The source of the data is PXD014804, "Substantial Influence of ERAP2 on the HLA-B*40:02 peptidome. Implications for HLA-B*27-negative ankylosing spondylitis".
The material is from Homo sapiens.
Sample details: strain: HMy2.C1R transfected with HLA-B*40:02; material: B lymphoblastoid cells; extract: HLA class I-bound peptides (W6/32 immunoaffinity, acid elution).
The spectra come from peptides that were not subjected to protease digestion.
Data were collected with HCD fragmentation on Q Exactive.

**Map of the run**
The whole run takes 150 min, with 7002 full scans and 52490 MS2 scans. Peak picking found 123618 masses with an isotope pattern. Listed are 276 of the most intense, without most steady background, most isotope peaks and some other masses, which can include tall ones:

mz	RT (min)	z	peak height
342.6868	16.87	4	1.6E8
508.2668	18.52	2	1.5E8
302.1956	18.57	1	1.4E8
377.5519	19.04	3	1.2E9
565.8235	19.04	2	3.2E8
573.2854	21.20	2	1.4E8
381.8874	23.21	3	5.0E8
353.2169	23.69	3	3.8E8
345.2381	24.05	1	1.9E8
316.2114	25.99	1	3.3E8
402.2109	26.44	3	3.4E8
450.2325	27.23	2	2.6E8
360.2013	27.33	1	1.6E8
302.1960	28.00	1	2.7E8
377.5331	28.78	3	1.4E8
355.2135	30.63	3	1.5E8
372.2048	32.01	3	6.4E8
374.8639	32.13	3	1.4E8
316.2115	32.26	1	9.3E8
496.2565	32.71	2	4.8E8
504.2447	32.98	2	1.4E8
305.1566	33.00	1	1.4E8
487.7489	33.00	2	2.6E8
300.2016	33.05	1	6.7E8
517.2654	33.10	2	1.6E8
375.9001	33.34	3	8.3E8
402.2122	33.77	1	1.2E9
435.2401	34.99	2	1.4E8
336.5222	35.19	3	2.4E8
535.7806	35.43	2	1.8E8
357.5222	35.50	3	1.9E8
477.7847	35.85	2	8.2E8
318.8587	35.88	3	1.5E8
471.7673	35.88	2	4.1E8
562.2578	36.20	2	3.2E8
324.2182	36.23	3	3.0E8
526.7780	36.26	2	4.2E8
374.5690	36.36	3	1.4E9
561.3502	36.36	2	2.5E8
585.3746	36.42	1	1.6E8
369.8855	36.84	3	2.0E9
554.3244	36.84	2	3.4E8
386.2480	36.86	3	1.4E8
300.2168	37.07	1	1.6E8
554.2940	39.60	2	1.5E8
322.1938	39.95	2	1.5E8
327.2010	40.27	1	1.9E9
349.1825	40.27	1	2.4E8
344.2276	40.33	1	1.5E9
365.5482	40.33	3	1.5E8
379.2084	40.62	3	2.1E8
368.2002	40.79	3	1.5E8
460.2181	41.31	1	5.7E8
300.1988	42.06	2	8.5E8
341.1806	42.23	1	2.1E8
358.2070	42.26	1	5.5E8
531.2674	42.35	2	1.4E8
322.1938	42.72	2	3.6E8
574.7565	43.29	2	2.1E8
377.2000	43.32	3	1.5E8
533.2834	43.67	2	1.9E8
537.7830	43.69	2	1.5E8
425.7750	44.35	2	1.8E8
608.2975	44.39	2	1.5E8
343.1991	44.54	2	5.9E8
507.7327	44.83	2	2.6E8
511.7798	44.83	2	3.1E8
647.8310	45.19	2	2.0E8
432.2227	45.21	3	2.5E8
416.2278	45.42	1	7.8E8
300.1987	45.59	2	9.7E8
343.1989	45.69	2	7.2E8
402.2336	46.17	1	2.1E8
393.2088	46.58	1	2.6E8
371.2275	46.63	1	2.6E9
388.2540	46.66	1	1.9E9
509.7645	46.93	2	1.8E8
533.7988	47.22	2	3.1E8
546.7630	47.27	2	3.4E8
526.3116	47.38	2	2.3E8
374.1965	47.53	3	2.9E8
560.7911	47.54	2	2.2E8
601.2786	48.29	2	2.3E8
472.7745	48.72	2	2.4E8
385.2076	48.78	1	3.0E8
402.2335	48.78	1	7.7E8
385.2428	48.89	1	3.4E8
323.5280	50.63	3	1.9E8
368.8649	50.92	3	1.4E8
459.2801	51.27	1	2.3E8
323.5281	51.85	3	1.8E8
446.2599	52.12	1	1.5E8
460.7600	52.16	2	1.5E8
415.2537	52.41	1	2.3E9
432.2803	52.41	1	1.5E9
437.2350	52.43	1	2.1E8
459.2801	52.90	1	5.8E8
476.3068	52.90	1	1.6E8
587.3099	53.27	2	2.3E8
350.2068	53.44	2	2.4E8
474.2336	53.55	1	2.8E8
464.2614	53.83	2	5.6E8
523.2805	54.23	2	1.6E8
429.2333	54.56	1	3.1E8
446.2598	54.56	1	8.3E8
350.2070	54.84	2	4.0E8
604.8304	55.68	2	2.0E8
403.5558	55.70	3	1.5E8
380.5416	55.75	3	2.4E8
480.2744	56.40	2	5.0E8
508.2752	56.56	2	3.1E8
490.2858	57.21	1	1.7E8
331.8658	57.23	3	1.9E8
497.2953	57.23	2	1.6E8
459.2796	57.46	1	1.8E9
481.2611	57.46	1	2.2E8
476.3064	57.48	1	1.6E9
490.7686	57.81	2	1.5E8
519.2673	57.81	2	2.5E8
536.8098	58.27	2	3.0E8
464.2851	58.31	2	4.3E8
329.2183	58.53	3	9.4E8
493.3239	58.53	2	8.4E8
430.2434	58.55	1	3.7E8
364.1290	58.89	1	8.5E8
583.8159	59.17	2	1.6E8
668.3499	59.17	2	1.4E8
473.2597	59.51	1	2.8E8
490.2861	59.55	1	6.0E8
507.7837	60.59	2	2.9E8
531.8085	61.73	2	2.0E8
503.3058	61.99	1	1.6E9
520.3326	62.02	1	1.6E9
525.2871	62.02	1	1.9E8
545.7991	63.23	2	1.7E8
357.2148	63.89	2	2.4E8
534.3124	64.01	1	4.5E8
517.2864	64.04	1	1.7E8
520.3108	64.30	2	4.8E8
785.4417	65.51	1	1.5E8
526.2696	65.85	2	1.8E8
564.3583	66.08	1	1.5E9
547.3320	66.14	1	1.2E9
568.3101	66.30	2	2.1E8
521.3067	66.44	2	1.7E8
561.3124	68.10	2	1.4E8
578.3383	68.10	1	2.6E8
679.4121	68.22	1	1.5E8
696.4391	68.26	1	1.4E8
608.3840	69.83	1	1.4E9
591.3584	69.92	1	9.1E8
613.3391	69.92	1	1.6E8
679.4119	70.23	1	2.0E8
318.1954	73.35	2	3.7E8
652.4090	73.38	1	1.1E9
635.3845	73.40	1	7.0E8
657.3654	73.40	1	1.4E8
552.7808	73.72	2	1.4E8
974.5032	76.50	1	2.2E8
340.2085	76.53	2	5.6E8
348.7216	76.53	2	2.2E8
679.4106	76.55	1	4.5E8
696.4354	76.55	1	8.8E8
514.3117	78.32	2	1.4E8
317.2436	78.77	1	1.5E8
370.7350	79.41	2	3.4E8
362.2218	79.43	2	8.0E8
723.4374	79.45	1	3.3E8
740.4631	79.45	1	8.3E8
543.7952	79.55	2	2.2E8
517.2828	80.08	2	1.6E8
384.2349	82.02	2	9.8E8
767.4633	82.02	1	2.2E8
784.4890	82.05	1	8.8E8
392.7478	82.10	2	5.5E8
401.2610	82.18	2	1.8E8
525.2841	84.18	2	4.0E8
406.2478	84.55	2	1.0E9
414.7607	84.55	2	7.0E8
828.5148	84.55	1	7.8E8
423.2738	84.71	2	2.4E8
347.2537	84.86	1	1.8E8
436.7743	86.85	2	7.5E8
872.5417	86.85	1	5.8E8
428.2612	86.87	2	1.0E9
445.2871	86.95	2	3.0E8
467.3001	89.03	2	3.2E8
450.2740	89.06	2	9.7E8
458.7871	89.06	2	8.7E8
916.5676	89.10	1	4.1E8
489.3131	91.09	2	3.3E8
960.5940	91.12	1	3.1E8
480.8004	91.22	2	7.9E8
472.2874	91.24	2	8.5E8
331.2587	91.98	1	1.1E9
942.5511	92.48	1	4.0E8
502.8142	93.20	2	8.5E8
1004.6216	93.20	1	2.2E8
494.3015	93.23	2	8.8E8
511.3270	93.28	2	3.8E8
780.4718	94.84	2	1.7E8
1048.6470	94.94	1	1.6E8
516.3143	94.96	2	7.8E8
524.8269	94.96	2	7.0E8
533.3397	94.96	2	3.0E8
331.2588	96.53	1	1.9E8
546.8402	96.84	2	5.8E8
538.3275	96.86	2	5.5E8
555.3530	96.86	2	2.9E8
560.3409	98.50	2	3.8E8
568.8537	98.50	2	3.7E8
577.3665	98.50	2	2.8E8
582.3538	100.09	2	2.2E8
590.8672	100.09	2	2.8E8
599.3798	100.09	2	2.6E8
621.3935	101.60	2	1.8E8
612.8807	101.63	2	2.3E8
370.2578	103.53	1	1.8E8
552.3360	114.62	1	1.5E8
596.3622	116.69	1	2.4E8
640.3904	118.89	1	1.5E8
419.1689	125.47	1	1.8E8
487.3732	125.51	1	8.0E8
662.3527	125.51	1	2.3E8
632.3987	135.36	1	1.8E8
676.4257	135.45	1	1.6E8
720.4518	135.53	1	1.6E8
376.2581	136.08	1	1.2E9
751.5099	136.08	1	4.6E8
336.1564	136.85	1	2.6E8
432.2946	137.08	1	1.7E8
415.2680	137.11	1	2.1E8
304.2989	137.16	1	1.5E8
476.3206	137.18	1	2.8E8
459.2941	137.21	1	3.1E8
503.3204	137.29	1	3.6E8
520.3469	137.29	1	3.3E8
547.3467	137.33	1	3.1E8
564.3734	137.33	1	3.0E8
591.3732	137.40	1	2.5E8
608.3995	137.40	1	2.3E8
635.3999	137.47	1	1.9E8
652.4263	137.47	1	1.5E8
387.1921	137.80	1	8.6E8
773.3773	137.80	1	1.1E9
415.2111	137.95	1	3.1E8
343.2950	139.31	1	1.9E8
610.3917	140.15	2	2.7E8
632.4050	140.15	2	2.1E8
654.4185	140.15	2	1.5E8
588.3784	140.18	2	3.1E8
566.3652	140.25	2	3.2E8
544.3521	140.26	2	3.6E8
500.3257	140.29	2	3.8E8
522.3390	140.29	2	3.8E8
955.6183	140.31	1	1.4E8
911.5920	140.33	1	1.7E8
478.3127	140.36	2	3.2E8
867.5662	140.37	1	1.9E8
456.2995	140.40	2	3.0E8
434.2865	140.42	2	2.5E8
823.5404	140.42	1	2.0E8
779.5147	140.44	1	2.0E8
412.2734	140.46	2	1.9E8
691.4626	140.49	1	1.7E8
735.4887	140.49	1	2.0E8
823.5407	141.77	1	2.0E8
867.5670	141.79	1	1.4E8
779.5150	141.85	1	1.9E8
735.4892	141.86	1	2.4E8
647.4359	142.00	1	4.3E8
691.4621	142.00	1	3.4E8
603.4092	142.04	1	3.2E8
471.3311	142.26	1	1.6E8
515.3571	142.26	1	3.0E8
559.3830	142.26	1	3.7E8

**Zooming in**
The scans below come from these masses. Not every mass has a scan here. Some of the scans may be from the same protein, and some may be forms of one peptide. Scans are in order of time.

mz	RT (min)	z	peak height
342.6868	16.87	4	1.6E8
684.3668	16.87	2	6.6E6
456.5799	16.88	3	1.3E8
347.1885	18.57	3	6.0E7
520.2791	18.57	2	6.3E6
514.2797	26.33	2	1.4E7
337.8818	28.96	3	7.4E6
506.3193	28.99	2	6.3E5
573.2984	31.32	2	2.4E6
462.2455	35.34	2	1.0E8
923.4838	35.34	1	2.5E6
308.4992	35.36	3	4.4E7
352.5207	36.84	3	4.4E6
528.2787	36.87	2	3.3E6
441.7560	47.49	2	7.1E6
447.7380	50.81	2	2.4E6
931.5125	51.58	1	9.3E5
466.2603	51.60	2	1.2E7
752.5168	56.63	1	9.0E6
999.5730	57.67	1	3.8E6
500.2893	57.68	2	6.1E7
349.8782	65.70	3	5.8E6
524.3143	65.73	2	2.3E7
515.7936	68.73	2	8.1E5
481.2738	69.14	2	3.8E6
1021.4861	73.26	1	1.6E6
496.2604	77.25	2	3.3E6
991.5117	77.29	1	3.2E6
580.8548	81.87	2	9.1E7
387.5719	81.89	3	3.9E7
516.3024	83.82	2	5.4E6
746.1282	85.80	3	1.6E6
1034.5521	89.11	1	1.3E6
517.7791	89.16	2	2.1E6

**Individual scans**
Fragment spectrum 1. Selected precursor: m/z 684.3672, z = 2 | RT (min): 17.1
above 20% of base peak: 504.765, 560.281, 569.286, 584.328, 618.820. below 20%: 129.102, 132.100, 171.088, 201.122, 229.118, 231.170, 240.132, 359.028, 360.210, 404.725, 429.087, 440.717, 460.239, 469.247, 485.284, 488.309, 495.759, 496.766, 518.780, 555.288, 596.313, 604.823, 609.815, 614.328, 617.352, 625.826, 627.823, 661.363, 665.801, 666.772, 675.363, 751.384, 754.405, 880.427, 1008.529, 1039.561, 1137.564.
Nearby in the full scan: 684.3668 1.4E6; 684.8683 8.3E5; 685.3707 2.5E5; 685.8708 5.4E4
Assigned peaks: 132.10 y1, 201.12 int. EV-CO, 229.12 int. EV, 231.17 y2, 360.21 y3, 440.72 b7++, 485.28 b4, 488.31 y4, 495.76 b8-H2O++, 504.77 b8++, 560.28 b9-H2O++, 569.29 b9++, 584.33 y9++, 596.31 b5-H2O, 609.82 b10-H2O++, 614.33 b5, 617.35 y5, 618.82 b10++, 675.36 p-H2O++, 751.38 b6, 754.41 y6, 880.43 b7, 1008.53 b8, 1039.56 y8, 1137.56 b9
Top hit: AEKREHEKEVL [confident, 99%]

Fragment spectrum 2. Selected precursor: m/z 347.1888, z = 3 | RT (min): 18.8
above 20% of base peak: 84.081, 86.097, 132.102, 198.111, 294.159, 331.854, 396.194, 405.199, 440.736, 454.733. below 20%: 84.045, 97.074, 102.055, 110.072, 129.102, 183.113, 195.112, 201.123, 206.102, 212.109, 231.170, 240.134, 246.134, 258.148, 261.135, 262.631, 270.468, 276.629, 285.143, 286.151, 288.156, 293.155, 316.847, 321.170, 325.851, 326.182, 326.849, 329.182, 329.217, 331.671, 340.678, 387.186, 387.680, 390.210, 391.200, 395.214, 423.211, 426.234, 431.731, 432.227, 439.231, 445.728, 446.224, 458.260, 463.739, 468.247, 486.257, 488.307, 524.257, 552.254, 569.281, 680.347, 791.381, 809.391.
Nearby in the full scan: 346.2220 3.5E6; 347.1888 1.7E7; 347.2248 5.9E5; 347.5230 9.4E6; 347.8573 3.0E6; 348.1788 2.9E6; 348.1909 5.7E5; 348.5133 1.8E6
Relative to scan 1, the neutral mass is about 328.18 Da lighter. The peaks in common include scan 1's y1, y2 and y4. Shifted by that mass, divided by the ion's charge: scan 1's b5 to 286.15 (b2 here), b6 to 423.21 (b3 here), b7 to 552.25 (b4 here), b7++ to 276.63 (b4++ here), b8 to 680.35 (b5 here).
Assigned peaks: 84.05 imm. E-H2O, 84.08 imm. K-NH3, 86.10 imm. L/I, 102.06 imm. E, 110.07 imm. H, 132.10 y1, 212.11 b3++, 231.17 y2, 276.63 b4++, 286.15 b2, 331.67 b5-H2O++, 340.68 b5++, 387.19 int. EKE, 395.21 a3, 396.19 b6-H2O++, 405.20 b6++, 423.21 b3, 445.73 b7-H2O++, 446.22 b7-NH3++, 454.73 b7++, 486.26 int. EKEV, 488.31 y4, 524.26 a4, 552.25 b4, 680.35 b5, 791.38 b6-H2O, 809.39 b6
Top hit: REHEKEVL [confident, 99%]

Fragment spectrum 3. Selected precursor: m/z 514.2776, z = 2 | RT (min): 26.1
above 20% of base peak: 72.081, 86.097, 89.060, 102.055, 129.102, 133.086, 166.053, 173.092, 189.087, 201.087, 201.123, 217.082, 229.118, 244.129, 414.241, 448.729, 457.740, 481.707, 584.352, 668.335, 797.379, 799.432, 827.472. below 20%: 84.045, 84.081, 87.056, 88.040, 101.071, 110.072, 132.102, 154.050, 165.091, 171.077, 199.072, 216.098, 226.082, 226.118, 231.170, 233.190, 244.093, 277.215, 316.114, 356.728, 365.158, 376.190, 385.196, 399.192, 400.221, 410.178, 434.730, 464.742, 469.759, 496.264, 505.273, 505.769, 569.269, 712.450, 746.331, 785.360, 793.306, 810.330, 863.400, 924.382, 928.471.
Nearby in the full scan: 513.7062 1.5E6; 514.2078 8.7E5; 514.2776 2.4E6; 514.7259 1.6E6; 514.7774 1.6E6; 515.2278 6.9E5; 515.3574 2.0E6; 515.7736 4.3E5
Assigned peaks: 72.08 imm. V, 84.05 imm. E-H2O, 84.08 imm. K-NH3, 86.10 imm. L/I, 102.06 imm. E, 110.07 imm. H, 132.10 y1, 201.12 a2, 229.12 b2, 231.17 y2, 399.19 b7++, 400.22 y7++, 448.73 b8++, 464.74 y8++, 505.27 p-H2O++, 797.38 b7, 799.43 y7, 928.47 y8
Top hit: VESEKSHVL [probable, 85%]; else something else [unlikely, 15%]

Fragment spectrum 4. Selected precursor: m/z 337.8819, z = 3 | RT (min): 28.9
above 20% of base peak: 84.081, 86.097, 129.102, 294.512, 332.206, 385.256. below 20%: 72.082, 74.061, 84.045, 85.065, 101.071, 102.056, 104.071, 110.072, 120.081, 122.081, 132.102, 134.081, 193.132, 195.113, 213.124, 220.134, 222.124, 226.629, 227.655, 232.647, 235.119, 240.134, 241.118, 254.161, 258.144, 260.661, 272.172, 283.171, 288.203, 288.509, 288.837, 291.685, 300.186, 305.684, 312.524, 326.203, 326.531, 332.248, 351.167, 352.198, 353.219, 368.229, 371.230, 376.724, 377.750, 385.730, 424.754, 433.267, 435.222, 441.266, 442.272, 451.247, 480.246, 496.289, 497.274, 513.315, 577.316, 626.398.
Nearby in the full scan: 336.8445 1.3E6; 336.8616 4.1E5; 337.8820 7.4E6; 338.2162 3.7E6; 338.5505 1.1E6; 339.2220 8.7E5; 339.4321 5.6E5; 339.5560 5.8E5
Assigned peaks: 84.05 imm. E-H2O, 84.08 imm. K-NH3, 86.10 imm. L/I, 101.07 imm. Q, 102.06 imm. E, 132.10 y1, 193.13 y3++, 240.13 b2-H2O, 241.12 b2-NH3, 254.16 int. PR, 258.14 b2, 288.20 y2, 305.68 b5-NH3++, 332.21 p-NH3+++, 353.22 int. EKL-H2O, 368.23 b3-H2O, 371.23 int. EKL, 377.75 y6++, 385.26 y3, 433.27 y7-H2O++, 442.27 y7++, 496.29 y4-NH3, 513.32 y4, 626.40 y5
Top hit: KEKLQPRL [confident, 99%]

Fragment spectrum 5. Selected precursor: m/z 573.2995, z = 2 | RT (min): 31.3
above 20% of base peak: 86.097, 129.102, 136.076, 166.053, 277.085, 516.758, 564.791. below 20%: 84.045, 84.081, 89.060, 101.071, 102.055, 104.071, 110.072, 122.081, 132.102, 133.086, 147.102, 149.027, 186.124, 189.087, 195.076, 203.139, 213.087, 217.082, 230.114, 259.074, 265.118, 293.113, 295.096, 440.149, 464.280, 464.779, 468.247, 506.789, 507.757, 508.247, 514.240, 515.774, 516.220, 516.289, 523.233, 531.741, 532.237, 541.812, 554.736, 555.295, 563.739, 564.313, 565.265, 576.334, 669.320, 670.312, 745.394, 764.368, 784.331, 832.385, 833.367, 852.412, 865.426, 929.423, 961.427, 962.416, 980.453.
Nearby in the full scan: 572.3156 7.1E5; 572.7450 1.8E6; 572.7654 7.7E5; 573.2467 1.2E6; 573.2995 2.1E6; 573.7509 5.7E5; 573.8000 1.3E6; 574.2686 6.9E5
Assigned peaks: 84.05 imm. E-H2O, 86.10 imm. L/I, 102.06 imm. E, 132.10 y1, 507.76 b8++, 564.79 p-NH3++
Top hit: REIEENSRL [unlikely, 35%]; else something else [likely, 65%]

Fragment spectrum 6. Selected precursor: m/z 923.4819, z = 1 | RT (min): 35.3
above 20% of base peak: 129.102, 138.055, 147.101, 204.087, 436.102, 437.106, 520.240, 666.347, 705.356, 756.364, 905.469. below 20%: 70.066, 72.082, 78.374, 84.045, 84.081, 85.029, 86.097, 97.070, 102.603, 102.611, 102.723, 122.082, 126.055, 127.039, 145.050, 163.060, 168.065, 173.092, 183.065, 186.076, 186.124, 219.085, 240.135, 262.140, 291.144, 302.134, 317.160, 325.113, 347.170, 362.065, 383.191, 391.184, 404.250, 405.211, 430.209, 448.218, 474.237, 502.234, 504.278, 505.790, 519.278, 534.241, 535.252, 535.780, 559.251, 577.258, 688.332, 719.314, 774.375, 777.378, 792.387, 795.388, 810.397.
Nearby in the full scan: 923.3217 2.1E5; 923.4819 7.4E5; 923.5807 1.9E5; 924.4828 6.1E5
Assigned peaks: 84.05 imm. E-H2O, 84.08 imm. K-NH3, 86.10 imm. L/I, 404.25 y4, 405.21 b3, 448.22 int. FDGK, 502.23 b4-H2O, 519.28 y5, 520.24 b4, 559.25 b5-H2O, 577.26 b5, 666.35 y6, 688.33 b6-NH3, 705.36 b6, 774.38 b7-H2O, 777.38 y7-H2O, 792.39 b7, 795.39 y7, 905.47 p-H2O
Top hit: KEFDGKSL [confident, 99%]

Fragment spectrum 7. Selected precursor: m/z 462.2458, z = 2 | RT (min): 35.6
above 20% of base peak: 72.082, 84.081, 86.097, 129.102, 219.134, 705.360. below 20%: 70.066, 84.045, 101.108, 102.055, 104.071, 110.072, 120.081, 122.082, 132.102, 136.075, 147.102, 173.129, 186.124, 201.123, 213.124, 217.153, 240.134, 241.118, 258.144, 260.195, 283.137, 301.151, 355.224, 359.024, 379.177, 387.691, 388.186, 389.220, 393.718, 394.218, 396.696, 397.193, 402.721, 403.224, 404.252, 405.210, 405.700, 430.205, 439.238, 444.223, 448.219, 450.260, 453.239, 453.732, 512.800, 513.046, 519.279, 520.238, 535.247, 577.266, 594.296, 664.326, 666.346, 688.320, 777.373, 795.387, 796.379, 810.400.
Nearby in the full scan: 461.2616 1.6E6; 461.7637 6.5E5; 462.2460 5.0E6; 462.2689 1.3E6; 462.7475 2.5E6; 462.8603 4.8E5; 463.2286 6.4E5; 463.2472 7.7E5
Same neutral mass as scan 6, in a different charge state and at about the same time. The peaks in common include that scan's b3, b4, b5, b6, y4, y5, y6 and y7.
Assigned peaks: 84.05 imm. E-H2O, 84.08 imm. K-NH3, 86.10 imm. L/I, 101.11 a1, 102.06 imm. E, 120.08 imm. F, 132.10 y1, 186.12 int. GK, 201.12 y2-H2O, 219.13 y2, 240.13 b2-H2O, 241.12 b2-NH3, 258.14 b2, 301.15 int. DGK, 387.69 b7-H2O++, 388.19 b3-NH3, 396.70 b7++, 404.25 y4, 405.21 b3, 448.22 int. FDGK, 453.24 p-H2O++, 453.73 p-NH3++, 519.28 y5, 520.24 b4, 577.27 b5, 666.35 y6, 688.32 b6-NH3, 705.36 b6, 777.37 y7-H2O, 795.39 y7
Top hit: KEFDGKSL [confident, 99%]

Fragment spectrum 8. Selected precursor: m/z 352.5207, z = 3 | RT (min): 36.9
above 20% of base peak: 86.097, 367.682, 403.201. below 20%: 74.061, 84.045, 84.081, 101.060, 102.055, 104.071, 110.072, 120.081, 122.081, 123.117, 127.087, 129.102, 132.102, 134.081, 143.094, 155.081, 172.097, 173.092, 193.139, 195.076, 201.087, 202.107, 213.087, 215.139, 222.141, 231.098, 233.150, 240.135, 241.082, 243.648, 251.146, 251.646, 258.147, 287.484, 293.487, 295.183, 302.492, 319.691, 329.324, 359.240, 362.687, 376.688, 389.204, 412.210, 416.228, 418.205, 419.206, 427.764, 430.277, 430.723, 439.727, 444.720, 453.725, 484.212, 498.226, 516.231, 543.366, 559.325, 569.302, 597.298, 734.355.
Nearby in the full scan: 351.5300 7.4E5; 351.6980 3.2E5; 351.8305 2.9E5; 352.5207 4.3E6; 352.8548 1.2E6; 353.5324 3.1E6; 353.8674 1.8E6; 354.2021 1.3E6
Assigned peaks: 74.06 imm. T, 84.05 imm. E-H2O, 86.10 imm. L/I, 102.06 a1, 110.07 imm. H, 132.10 y1, 155.08 int. AT-H2O, 173.09 int. AT, 215.14 y2-H2O, 231.10 a2, 233.15 y2, 241.08 b2-H2O, 367.68 b6-H2O++, 376.69 b6++, 403.20 b7-H2O++, 412.21 b7++, 453.73 b8-H2O++, 484.21 b4-H2O, 597.30 b5-H2O, 734.36 b6-H2O
Top hit: EESRIHATL [probable, 90%]

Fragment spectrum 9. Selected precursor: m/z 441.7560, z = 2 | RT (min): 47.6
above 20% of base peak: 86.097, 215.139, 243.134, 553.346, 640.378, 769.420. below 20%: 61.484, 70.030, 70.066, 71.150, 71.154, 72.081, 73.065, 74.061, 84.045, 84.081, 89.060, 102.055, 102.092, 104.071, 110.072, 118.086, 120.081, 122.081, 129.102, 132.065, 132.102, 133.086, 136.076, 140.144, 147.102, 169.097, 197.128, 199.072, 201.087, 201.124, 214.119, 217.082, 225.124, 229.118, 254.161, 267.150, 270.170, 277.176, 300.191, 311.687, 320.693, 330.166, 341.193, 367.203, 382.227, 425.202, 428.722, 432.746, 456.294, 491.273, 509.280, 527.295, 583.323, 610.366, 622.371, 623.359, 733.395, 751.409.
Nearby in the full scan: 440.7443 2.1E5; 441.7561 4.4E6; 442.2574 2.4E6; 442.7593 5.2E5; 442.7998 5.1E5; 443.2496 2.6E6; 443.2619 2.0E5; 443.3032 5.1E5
Assigned peaks: 70.07 imm. P, 84.05 imm. E-H2O, 86.10 imm. L/I, 102.06 imm. E, 132.10 y1, 169.10 int. PA, 199.07 int. ES-H2O, 215.14 a2, 217.08 int. ES, 225.12 b2-H2O, 243.13 b2, 254.16 int. PR, 277.18 y5++, 300.19 y3, 311.69 y6-H2O++, 320.69 y6++, 330.17 b3, 341.19 int. SPR, 367.20 b7-H2O++, 456.29 y4, 553.35 y5, 583.32 b5, 622.37 y6-H2O, 640.38 y6, 733.40 b7-H2O, 751.41 b7, 769.42 y7
Top hit: LESPRPAL [confident, 99%]

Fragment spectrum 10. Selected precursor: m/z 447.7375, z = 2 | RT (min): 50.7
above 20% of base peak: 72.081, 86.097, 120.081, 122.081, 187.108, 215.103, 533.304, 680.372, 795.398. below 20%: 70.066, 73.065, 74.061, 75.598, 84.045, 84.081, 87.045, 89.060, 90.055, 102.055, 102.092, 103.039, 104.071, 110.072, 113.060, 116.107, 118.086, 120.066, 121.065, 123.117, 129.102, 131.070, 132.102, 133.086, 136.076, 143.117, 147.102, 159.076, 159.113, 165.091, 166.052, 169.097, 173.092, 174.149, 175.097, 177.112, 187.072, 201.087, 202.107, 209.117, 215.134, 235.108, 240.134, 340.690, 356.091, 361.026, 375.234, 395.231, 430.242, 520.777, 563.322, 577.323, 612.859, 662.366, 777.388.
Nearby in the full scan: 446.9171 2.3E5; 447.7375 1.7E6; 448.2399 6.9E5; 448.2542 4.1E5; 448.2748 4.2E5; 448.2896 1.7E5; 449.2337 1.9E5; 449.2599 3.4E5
Assigned peaks: 72.08 imm. V, 74.06 imm. T, 118.09 y1, 120.08 imm. F, 159.08 int. SA, 187.11 a2, 215.10 b2, 235.11 int. FS, 340.69 y6++, 375.23 y3, 533.30 y5, 662.37 y6-H2O, 680.37 y6, 777.39 b7, 795.40 y7
Top hit: VDFSARTV [probable, 85%]; else something else [unlikely, 15%]

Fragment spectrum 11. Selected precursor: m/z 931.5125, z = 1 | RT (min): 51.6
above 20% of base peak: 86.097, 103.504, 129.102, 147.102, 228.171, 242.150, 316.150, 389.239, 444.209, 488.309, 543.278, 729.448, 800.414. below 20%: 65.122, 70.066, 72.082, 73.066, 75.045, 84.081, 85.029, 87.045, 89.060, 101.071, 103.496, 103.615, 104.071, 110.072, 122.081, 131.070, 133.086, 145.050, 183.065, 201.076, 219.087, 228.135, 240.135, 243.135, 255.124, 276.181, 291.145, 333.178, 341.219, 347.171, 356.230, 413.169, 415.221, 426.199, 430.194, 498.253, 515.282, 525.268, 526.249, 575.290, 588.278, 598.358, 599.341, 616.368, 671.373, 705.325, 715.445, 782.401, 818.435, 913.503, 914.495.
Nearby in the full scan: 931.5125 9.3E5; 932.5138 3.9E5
Assigned peaks: 72.08 imm. V, 84.08 imm. K-NH3, 86.10 imm. L/I, 101.07 imm. Q, 228.14 int. QV, 228.17 int. VK, 242.15 int. IQ, 243.14 y2-H2O, 316.15 b3, 341.22 int. IQV, 356.23 int. QVK, 389.24 y3, 426.20 b4-H2O, 444.21 b4, 488.31 y4, 515.28 a5, 525.27 b5-H2O, 526.25 b5-NH3, 543.28 b5, 598.36 y5-H2O, 599.34 y5-NH3, 616.37 y5, 671.37 b6, 729.45 y6, 782.40 b7-H2O, 800.41 b7, 913.50 p-H2O
Top hit: SDIQVKEL [confident, 99%]

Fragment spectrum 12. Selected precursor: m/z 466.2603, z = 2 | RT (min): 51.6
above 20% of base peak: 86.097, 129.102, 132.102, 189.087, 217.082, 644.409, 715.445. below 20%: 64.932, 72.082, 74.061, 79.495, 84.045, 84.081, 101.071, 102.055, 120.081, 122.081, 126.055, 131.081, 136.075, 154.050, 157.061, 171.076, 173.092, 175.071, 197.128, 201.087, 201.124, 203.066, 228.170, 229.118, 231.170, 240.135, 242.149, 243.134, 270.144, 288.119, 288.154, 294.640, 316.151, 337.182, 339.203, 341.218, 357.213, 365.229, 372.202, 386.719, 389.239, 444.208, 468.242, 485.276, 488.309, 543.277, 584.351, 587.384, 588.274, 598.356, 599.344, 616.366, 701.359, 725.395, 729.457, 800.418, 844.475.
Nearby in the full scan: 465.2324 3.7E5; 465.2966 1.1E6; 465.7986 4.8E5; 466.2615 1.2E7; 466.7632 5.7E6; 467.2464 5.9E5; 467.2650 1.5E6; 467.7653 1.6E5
The same neutral mass as scan 11, at another charge and at about the same time. Shared peaks include scan 11's b3, b4, b5, b7, y3, y4, y5 and y6.
Assigned peaks: 72.08 imm. V, 84.05 imm. E-H2O, 84.08 imm. K-NH3, 86.10 imm. L/I, 101.07 imm. Q, 102.06 imm. E, 132.10 y1, 175.07 a2, 201.12 int. DI-CO, 203.07 b2, 228.17 int. VK, 229.12 int. DI, 242.15 int. IQ, 243.13 y2-H2O, 288.15 a3, 316.15 b3, 339.20 int. VKE-H2O, 341.22 int. IQV, 357.21 int. VKE, 365.23 y6++, 389.24 y3, 444.21 b4, 485.28 int. QVKE, 488.31 y4, 543.28 b5, 598.36 y5-H2O, 599.34 y5-NH3, 616.37 y5, 729.46 y6, 800.42 b7, 844.48 y7
Top hit: SDIQVKEL [confident, 99%]
Further peaks fit a co-eluting peptide: SEAGSRIVL [z=2] - 217.08 b2, 231.17 y2, 288.12 b3, 587.38 y5, 588.27 b6, 644.41 y6, 701.36 b7, 715.45 y7

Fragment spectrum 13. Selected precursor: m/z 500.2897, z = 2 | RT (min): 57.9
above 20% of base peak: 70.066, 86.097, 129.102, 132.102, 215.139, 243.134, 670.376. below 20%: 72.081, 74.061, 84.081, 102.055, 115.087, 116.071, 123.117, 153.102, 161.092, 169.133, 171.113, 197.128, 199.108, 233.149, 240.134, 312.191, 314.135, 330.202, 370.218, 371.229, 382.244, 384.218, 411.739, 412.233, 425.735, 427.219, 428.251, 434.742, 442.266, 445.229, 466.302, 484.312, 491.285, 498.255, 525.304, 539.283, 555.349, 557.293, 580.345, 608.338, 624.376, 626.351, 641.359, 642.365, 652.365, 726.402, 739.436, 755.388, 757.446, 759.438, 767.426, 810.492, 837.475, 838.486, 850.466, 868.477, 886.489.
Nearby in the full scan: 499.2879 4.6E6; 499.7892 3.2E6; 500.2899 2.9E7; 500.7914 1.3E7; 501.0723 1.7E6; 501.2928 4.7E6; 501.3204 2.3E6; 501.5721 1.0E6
Assigned peaks: 70.07 imm. P, 74.06 imm. T, 84.08 imm. K-NH3, 86.10 imm. L/I, 102.06 imm. E, 132.10 y1, 171.11 int. PT-CO, 199.11 int. PT, 215.14 a2, 233.15 y2, 243.13 b2, 312.19 y3-H2O, 314.14 int. DPT, 330.20 y3, 370.22 y7-H2O++, 371.23 b3, 384.22 b7++, 425.74 b8-H2O++, 427.22 y4-H2O, 428.25 int. KIAD, 434.74 b8++, 442.27 int. EKIA, 445.23 y4, 466.30 b4-H2O, 484.31 b4, 491.29 p-H2O++, 498.26 y5-H2O, 555.35 b5, 652.37 b6-H2O, 670.38 b6, 739.44 y7-H2O, 757.45 y7, 767.43 b7, 850.47 b8-H2O, 868.48 b8, 886.49 y8
Top hit: LEKIADPTL [confident, 99%]

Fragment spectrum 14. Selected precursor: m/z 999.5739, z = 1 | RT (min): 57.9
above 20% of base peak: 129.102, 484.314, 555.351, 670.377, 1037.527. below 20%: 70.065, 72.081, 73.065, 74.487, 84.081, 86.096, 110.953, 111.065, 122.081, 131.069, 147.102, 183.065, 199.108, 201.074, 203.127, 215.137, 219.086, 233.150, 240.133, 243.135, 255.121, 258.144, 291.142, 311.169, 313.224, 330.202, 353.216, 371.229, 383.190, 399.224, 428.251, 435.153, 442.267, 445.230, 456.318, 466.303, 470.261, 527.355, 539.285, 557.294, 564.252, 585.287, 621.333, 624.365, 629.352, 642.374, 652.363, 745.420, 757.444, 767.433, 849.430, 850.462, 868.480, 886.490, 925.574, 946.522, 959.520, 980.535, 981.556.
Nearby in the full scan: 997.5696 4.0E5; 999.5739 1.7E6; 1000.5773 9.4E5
The same neutral mass as scan 13, at another charge and at about the same time. Recurring here: scan 13's b6, b7, b8, y2, y3, y4, y7 and y8.
Assigned peaks: 70.07 imm. P, 84.08 imm. K-NH3, 86.10 imm. L/I, 199.11 int. PT, 215.14 a2, 233.15 y2, 240.13 int. EK-H2O, 243.14 b2, 258.14 int. EK, 313.22 int. KIA, 330.20 y3, 371.23 b3, 428.25 int. KIAD, 442.27 int. EKIA, 445.23 y4, 456.32 a4, 466.30 b4-H2O, 484.31 b4, 527.36 a5, 555.35 b5, 629.35 y6, 652.36 b6-H2O, 670.38 b6, 757.44 y7, 767.43 b7, 850.46 b8-H2O, 868.48 b8, 886.49 y8, 981.56 p-H2O
Top hit: LEKIADPTL [confident, 99%]

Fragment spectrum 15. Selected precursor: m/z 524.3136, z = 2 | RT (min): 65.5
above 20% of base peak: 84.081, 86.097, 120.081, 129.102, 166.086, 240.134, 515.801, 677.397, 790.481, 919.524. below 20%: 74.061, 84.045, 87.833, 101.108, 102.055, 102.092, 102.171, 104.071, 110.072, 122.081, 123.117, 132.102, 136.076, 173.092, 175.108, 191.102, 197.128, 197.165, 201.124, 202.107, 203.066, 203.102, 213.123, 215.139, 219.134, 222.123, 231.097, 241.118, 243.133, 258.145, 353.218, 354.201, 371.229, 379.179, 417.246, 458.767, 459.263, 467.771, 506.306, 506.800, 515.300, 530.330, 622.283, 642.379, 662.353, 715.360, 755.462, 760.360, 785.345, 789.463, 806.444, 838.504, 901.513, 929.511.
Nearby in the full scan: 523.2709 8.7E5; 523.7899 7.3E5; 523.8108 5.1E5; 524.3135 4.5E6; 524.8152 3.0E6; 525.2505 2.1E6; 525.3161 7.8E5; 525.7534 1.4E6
Assigned peaks: 84.05 imm. E-H2O, 84.08 imm. K-NH3, 86.10 imm. L/I, 101.11 a1, 102.06 imm. E, 120.08 imm. F, 132.10 y1, 240.13 b2-H2O, 241.12 b2-NH3, 243.13 y2-H2O, 258.15 b2, 353.22 b3-H2O, 354.20 b3-NH3, 371.23 b3, 417.25 y3, 458.77 b7++, 515.80 p-NH3++, 530.33 y4, 677.40 y5, 790.48 y6, 901.51 y7-H2O, 919.52 y7
Top hit: KEIFLREL [confident, 99%]

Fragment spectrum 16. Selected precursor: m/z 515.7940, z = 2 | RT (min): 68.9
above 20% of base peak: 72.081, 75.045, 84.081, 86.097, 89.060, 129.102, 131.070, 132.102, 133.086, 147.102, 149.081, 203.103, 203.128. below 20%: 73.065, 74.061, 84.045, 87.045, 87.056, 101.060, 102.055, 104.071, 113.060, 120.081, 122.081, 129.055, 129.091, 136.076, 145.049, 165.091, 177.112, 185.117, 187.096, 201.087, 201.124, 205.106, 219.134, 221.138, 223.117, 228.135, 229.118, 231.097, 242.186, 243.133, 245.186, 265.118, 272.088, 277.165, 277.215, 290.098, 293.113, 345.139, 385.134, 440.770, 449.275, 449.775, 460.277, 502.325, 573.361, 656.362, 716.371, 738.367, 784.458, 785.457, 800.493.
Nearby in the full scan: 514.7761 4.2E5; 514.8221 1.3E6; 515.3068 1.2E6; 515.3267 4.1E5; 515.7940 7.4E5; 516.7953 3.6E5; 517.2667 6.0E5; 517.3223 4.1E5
Assigned peaks: 74.06 a1, 84.05 imm. E-H2O, 84.08 imm. K-NH3, 86.10 imm. L/I, 87.06 imm. N, 102.06 imm. E, 132.10 y1, 203.10 a2, 231.10 b2, 243.13 y2-H2O, 345.14 b3, 460.28 y4, 573.36 y5, 800.49 y7
Top hit: TENILKAEL [confident, 98%]

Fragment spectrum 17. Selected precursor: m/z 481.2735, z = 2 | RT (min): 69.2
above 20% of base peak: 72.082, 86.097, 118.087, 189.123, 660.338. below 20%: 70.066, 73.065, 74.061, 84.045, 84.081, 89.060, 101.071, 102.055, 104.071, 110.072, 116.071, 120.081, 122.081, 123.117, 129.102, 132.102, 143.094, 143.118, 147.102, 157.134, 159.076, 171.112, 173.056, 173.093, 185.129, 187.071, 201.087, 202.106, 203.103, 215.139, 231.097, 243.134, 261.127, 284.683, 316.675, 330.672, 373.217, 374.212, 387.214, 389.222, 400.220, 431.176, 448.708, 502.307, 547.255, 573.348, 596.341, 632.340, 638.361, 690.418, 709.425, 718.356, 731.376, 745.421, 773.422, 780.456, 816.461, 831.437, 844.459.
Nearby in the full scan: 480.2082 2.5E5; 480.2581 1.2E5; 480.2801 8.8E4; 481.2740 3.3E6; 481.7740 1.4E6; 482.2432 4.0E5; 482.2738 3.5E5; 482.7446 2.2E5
Assigned peaks: 72.08 imm. V, 84.08 imm. K-NH3, 86.10 imm. L/I, 118.09 y1, 157.13 int. LA-CO, 171.11 y2-H2O, 173.06 b2, 185.13 int. LA, 189.12 y2, 261.13 int. M(+15.99)L, 330.67 b6++, 374.21 int. M(+15.99)LL, 387.21 b7++, 389.22 int. KM(+15.99)L, 400.22 b4, 502.31 int. KM(+15.99)LL, 547.26 b5, 596.34 b6-CH4SO, 632.34 a6, 660.34 b6, 690.42 y6, 709.43 b7-CH4SO, 773.42 b7, 780.46 b8-CH4SO, 816.46 a8, 844.46 b8
Top hit: GDVKM(+15.99)LLAV [confident, 99%]

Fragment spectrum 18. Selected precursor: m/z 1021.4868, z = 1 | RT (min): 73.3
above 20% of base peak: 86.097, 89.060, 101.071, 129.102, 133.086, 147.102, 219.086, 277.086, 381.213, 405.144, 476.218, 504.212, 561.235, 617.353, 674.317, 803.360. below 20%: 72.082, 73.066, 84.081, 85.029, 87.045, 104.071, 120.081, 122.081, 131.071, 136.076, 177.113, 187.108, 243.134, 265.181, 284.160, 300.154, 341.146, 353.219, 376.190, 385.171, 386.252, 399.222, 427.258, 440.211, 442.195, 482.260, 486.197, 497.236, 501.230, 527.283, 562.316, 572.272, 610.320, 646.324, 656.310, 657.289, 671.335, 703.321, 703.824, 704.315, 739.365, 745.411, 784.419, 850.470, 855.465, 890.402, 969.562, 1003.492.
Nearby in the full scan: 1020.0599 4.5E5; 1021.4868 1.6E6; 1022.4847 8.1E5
Assigned peaks: 72.08 imm. V, 86.10 imm. L/I, 101.07 imm. Q, 277.09 b2, 300.15 int. GLE, 341.15 b3-CH4SO, 399.22 int. VGLE, 405.14 b3, 440.21 b4-CH4SO, 476.22 a4, 486.20 b4-H2O, 497.24 b5-CH4SO, 504.21 b4, 561.24 b5, 610.32 b6-CH4SO, 617.35 y6, 646.32 a6, 656.31 b6-H2O, 657.29 b6-NH3, 674.32 b6, 739.37 b7-CH4SO, 745.41 y7, 803.36 b7, 890.40 b8, 1003.49 p-H2O
Top hit: M(+15.99)EQVGLESL [confident, 99%]

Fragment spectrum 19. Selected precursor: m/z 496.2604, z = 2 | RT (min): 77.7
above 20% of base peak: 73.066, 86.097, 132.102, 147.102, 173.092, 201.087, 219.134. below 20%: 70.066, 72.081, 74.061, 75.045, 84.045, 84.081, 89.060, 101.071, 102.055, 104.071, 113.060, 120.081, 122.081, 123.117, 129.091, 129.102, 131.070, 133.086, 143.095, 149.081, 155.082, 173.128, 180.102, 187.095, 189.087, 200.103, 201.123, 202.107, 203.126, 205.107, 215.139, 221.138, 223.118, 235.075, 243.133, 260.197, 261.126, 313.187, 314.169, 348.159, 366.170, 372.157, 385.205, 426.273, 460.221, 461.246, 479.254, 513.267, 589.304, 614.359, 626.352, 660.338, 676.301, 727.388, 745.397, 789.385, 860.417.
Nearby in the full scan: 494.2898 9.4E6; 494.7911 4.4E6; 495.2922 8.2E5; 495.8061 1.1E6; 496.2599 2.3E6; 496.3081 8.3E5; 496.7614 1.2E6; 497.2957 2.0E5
Assigned peaks: 84.05 imm. E-H2O, 86.10 imm. L/I, 101.07 imm. Q, 102.06 imm. E, 132.10 y1, 173.09 a2, 200.10 int. AQ, 201.09 b2, 201.12 y2-H2O, 215.14 int. EI-CO, 219.13 y2, 235.08 int. M(+15.99)S, 243.13 int. EI, 261.13 int. LM(+15.99), 313.19 int. IAQ, 314.17 b3, 348.16 y3-H2O, 366.17 y3, 385.21 b4, 426.27 int. IAQL, 460.22 int. AQLM(+15.99), 461.25 y4-H2O, 479.25 y4, 513.27 b5, 589.30 y5-H2O, 626.35 b6, 660.34 y6-H2O, 860.42 b8
Top hit: AEIAQLM(+15.99)SL [confident, 99%]

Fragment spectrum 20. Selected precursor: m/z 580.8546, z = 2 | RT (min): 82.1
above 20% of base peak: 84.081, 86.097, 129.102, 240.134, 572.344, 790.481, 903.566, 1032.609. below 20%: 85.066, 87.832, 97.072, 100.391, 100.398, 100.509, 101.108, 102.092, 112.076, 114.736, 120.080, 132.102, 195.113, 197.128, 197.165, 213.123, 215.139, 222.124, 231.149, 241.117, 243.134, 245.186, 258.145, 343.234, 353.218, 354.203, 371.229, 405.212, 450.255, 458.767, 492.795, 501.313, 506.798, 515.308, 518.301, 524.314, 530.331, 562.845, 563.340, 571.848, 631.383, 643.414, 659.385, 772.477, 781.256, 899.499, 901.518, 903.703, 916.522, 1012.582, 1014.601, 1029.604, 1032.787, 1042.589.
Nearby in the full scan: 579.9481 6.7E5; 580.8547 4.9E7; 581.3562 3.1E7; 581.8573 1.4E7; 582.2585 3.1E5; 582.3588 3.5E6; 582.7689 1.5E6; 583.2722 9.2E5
Against scan 15, the neutral mass is about 113.08 Da heavier. The peaks in common include scan 15's b2, b3, b7++ and y1. Shifted by that mass: scan 15's y3 to 530.33 (y4 here), y4 to 643.41 (y5 here), y5 to 790.48 (y6 here), y6 to 903.57 (y7 here), y7 to 1032.61 (y8 here).
Assigned peaks: 84.08 imm. K-NH3, 86.10 imm. L/I, 101.11 a1, 120.08 imm. F, 132.10 y1, 215.14 int. EI-CO, 240.13 b2-H2O, 241.12 b2-NH3, 243.13 int. EI, 245.19 y2, 258.15 b2, 343.23 a3, 353.22 b3-H2O, 354.20 b3-NH3, 371.23 b3, 450.26 b7-NH3++, 458.77 b7++, 506.80 b8-NH3++, 515.31 b8++, 518.30 b4, 530.33 y4, 571.85 p-H2O++, 572.34 p-NH3++, 631.38 b5, 643.41 y5, 772.48 y6-H2O, 790.48 y6, 899.50 b7-NH3, 903.57 y7, 916.52 b7, 1012.58 b8-NH3, 1014.60 y8-H2O, 1029.60 b8, 1032.61 y8
Top hit: KEIFLRELI [confident, 99%]

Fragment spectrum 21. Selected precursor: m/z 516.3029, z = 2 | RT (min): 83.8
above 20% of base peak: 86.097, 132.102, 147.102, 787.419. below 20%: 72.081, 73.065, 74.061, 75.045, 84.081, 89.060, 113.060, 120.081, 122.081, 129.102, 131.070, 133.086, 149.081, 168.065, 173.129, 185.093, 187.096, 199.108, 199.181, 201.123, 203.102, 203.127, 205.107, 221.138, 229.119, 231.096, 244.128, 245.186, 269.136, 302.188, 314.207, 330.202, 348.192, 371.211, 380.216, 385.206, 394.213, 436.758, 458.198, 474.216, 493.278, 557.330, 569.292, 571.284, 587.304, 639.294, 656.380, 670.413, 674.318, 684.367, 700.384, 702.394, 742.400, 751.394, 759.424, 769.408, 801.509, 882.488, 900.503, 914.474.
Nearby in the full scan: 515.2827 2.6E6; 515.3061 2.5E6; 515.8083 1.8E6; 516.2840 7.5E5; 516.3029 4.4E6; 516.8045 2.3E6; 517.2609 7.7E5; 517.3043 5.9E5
Assigned peaks: 74.06 a1, 84.08 imm. K-NH3, 86.10 imm. L/I, 132.10 y1, 173.13 int. IS-CO, 201.12 int. IS, 203.10 a2, 231.10 b2, 244.13 int. DK, 245.19 y2, 314.21 int. ISL, 385.21 b7-H2O++, 394.21 b7++, 474.22 b4, 569.29 b5-H2O, 587.30 b5, 759.42 a7, 769.41 b7-H2O, 787.42 b7, 801.51 y7, 882.49 b8-H2O, 900.50 b8
Top hit: TEDKISLLL [probable, 90%]; else SLSPTTSLIL [unlikely, 5%]

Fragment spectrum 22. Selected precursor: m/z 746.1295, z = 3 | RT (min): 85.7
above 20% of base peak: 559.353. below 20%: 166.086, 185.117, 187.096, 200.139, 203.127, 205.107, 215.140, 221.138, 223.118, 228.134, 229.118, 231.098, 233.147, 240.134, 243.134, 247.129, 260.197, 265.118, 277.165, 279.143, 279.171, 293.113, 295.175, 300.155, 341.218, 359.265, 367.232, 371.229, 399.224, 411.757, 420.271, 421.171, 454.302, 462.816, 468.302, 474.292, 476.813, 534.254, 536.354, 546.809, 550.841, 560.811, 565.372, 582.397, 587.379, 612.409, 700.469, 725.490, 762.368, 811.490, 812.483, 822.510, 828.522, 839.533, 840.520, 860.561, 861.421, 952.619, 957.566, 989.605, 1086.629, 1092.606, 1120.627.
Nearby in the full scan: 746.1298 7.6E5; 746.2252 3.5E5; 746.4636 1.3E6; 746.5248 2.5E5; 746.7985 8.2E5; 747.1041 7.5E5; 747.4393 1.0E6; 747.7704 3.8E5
Assigned peaks: no assignments
Top hit: unidentified

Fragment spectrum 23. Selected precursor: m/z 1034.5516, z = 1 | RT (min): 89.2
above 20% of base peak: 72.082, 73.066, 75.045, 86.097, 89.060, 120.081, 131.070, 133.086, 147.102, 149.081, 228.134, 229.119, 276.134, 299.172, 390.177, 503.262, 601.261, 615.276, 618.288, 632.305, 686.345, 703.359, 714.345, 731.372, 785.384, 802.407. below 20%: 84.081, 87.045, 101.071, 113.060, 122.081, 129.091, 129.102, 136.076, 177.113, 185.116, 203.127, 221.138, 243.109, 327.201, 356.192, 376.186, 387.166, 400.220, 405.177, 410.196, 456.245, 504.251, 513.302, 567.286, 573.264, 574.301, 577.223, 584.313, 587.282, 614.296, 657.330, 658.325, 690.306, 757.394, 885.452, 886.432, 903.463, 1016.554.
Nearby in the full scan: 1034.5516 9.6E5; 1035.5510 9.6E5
Assigned peaks: 72.08 imm. V, 86.10 imm. L/I, 101.07 imm. Q, 120.08 imm. F, 229.12 b2, 299.17 int. NLA, 356.19 int. QNL, 376.19 b3, 387.17 int. EFQ-H2O, 390.18 int. FQN, 400.22 int. NLAT, 405.18 int. EFQ, 503.26 int. FQNL, 504.25 b4, 513.30 y5-H2O, 601.26 b5-NH3, 618.29 b5, 714.35 b6-NH3, 731.37 b6, 785.38 b7-NH3, 802.41 b7, 885.45 b8-H2O, 886.43 b8-NH3, 903.46 b8
Top hit: VEFQNLATL [confident, 99%]

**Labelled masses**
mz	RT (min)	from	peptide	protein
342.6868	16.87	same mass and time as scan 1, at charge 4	AEKREHEKEVL	STMN1
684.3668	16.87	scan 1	AEKREHEKEVL	STMN1
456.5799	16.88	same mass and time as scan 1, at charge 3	AEKREHEKEVL	STMN1
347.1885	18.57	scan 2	REHEKEVL	STMN1
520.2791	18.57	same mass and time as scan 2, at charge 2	REHEKEVL	STMN1
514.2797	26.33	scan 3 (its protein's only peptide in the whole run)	VESEKSHVL	DPH7 (rests on one peptide)
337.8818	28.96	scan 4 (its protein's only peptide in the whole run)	KEKLQPRL	C15orf39 (rests on one peptide)
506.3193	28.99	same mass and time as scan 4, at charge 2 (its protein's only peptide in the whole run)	KEKLQPRL	C15orf39 (rests on one peptide)
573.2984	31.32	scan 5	REIEENSRL (only a guess)	PDXDC1, if the peptide is right
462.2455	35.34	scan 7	KEFDGKSL	HSP90AB1 (or a close relative)
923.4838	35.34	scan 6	KEFDGKSL	HSP90AB1 (or a close relative)
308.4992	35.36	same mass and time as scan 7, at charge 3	KEFDGKSL	HSP90AB1 (or a close relative)
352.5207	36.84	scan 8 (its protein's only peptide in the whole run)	EESRIHATL	CCDC93 (rests on one peptide)
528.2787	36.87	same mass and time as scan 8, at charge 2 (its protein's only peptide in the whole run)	EESRIHATL	CCDC93 (rests on one peptide)
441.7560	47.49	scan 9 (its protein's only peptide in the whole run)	LESPRPAL	NHERF1 (rests on one peptide)
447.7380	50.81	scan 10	VDFSARTV	POLR2A
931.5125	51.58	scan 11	SDIQVKEL	STMN1
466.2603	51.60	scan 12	SDIQVKEL	STMN1
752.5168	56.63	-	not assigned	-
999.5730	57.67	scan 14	LEKIADPTL	PDXDC1 (or a close relative)
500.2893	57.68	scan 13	LEKIADPTL	PDXDC1 (or a close relative)
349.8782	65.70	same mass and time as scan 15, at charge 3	KEIFLREL	HSP90AB1 (or a close relative)
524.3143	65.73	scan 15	KEIFLREL	HSP90AB1 (or a close relative)
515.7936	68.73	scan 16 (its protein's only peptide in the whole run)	TENILKAEL	MON2 (rests on one peptide)
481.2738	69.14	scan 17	GDVKM(+15.99)LLAV	NFKB1
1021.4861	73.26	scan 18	M(+15.99)EQVGLESL	PUM2
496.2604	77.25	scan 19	AEIAQLM(+15.99)SL	HSP90AB1 (or a close relative)
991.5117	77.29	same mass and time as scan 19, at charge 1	AEIAQLM(+15.99)SL	HSP90AB1 (or a close relative)
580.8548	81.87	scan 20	KEIFLRELI	HSP90AB1 (or a close relative)
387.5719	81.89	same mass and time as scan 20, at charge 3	KEIFLRELI	HSP90AB1 (or a close relative)
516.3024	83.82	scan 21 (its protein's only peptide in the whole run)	TEDKISLLL	ZC3HC1 (rests on one peptide)
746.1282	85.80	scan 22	not assigned	-
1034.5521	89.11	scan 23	VEFQNLATL	POLR2A
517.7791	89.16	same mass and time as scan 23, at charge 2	VEFQNLATL	POLR2A

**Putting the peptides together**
- Scans 1, 2, 11 and 12: 3 peptides of Stathmin (STMN1, P16949). These scans cover residues 4-11 and 73-83 of its 149 residues.
- Scans 6, 7, 15, 19 and 20: 4 peptides of Heat shock protein HSP 90-beta (HSP90AB1, P08238). These scans cover residues 19-27, 36-44 and 526-533 of its 724 residues. Each could also come from a close relative.
- Scans 10 and 23: 2 peptides of DNA-directed RNA polymerase II subunit RPB1 (POLR2A, P24928). These scans cover residues 359-366 and 901-909 of its 1970 residues.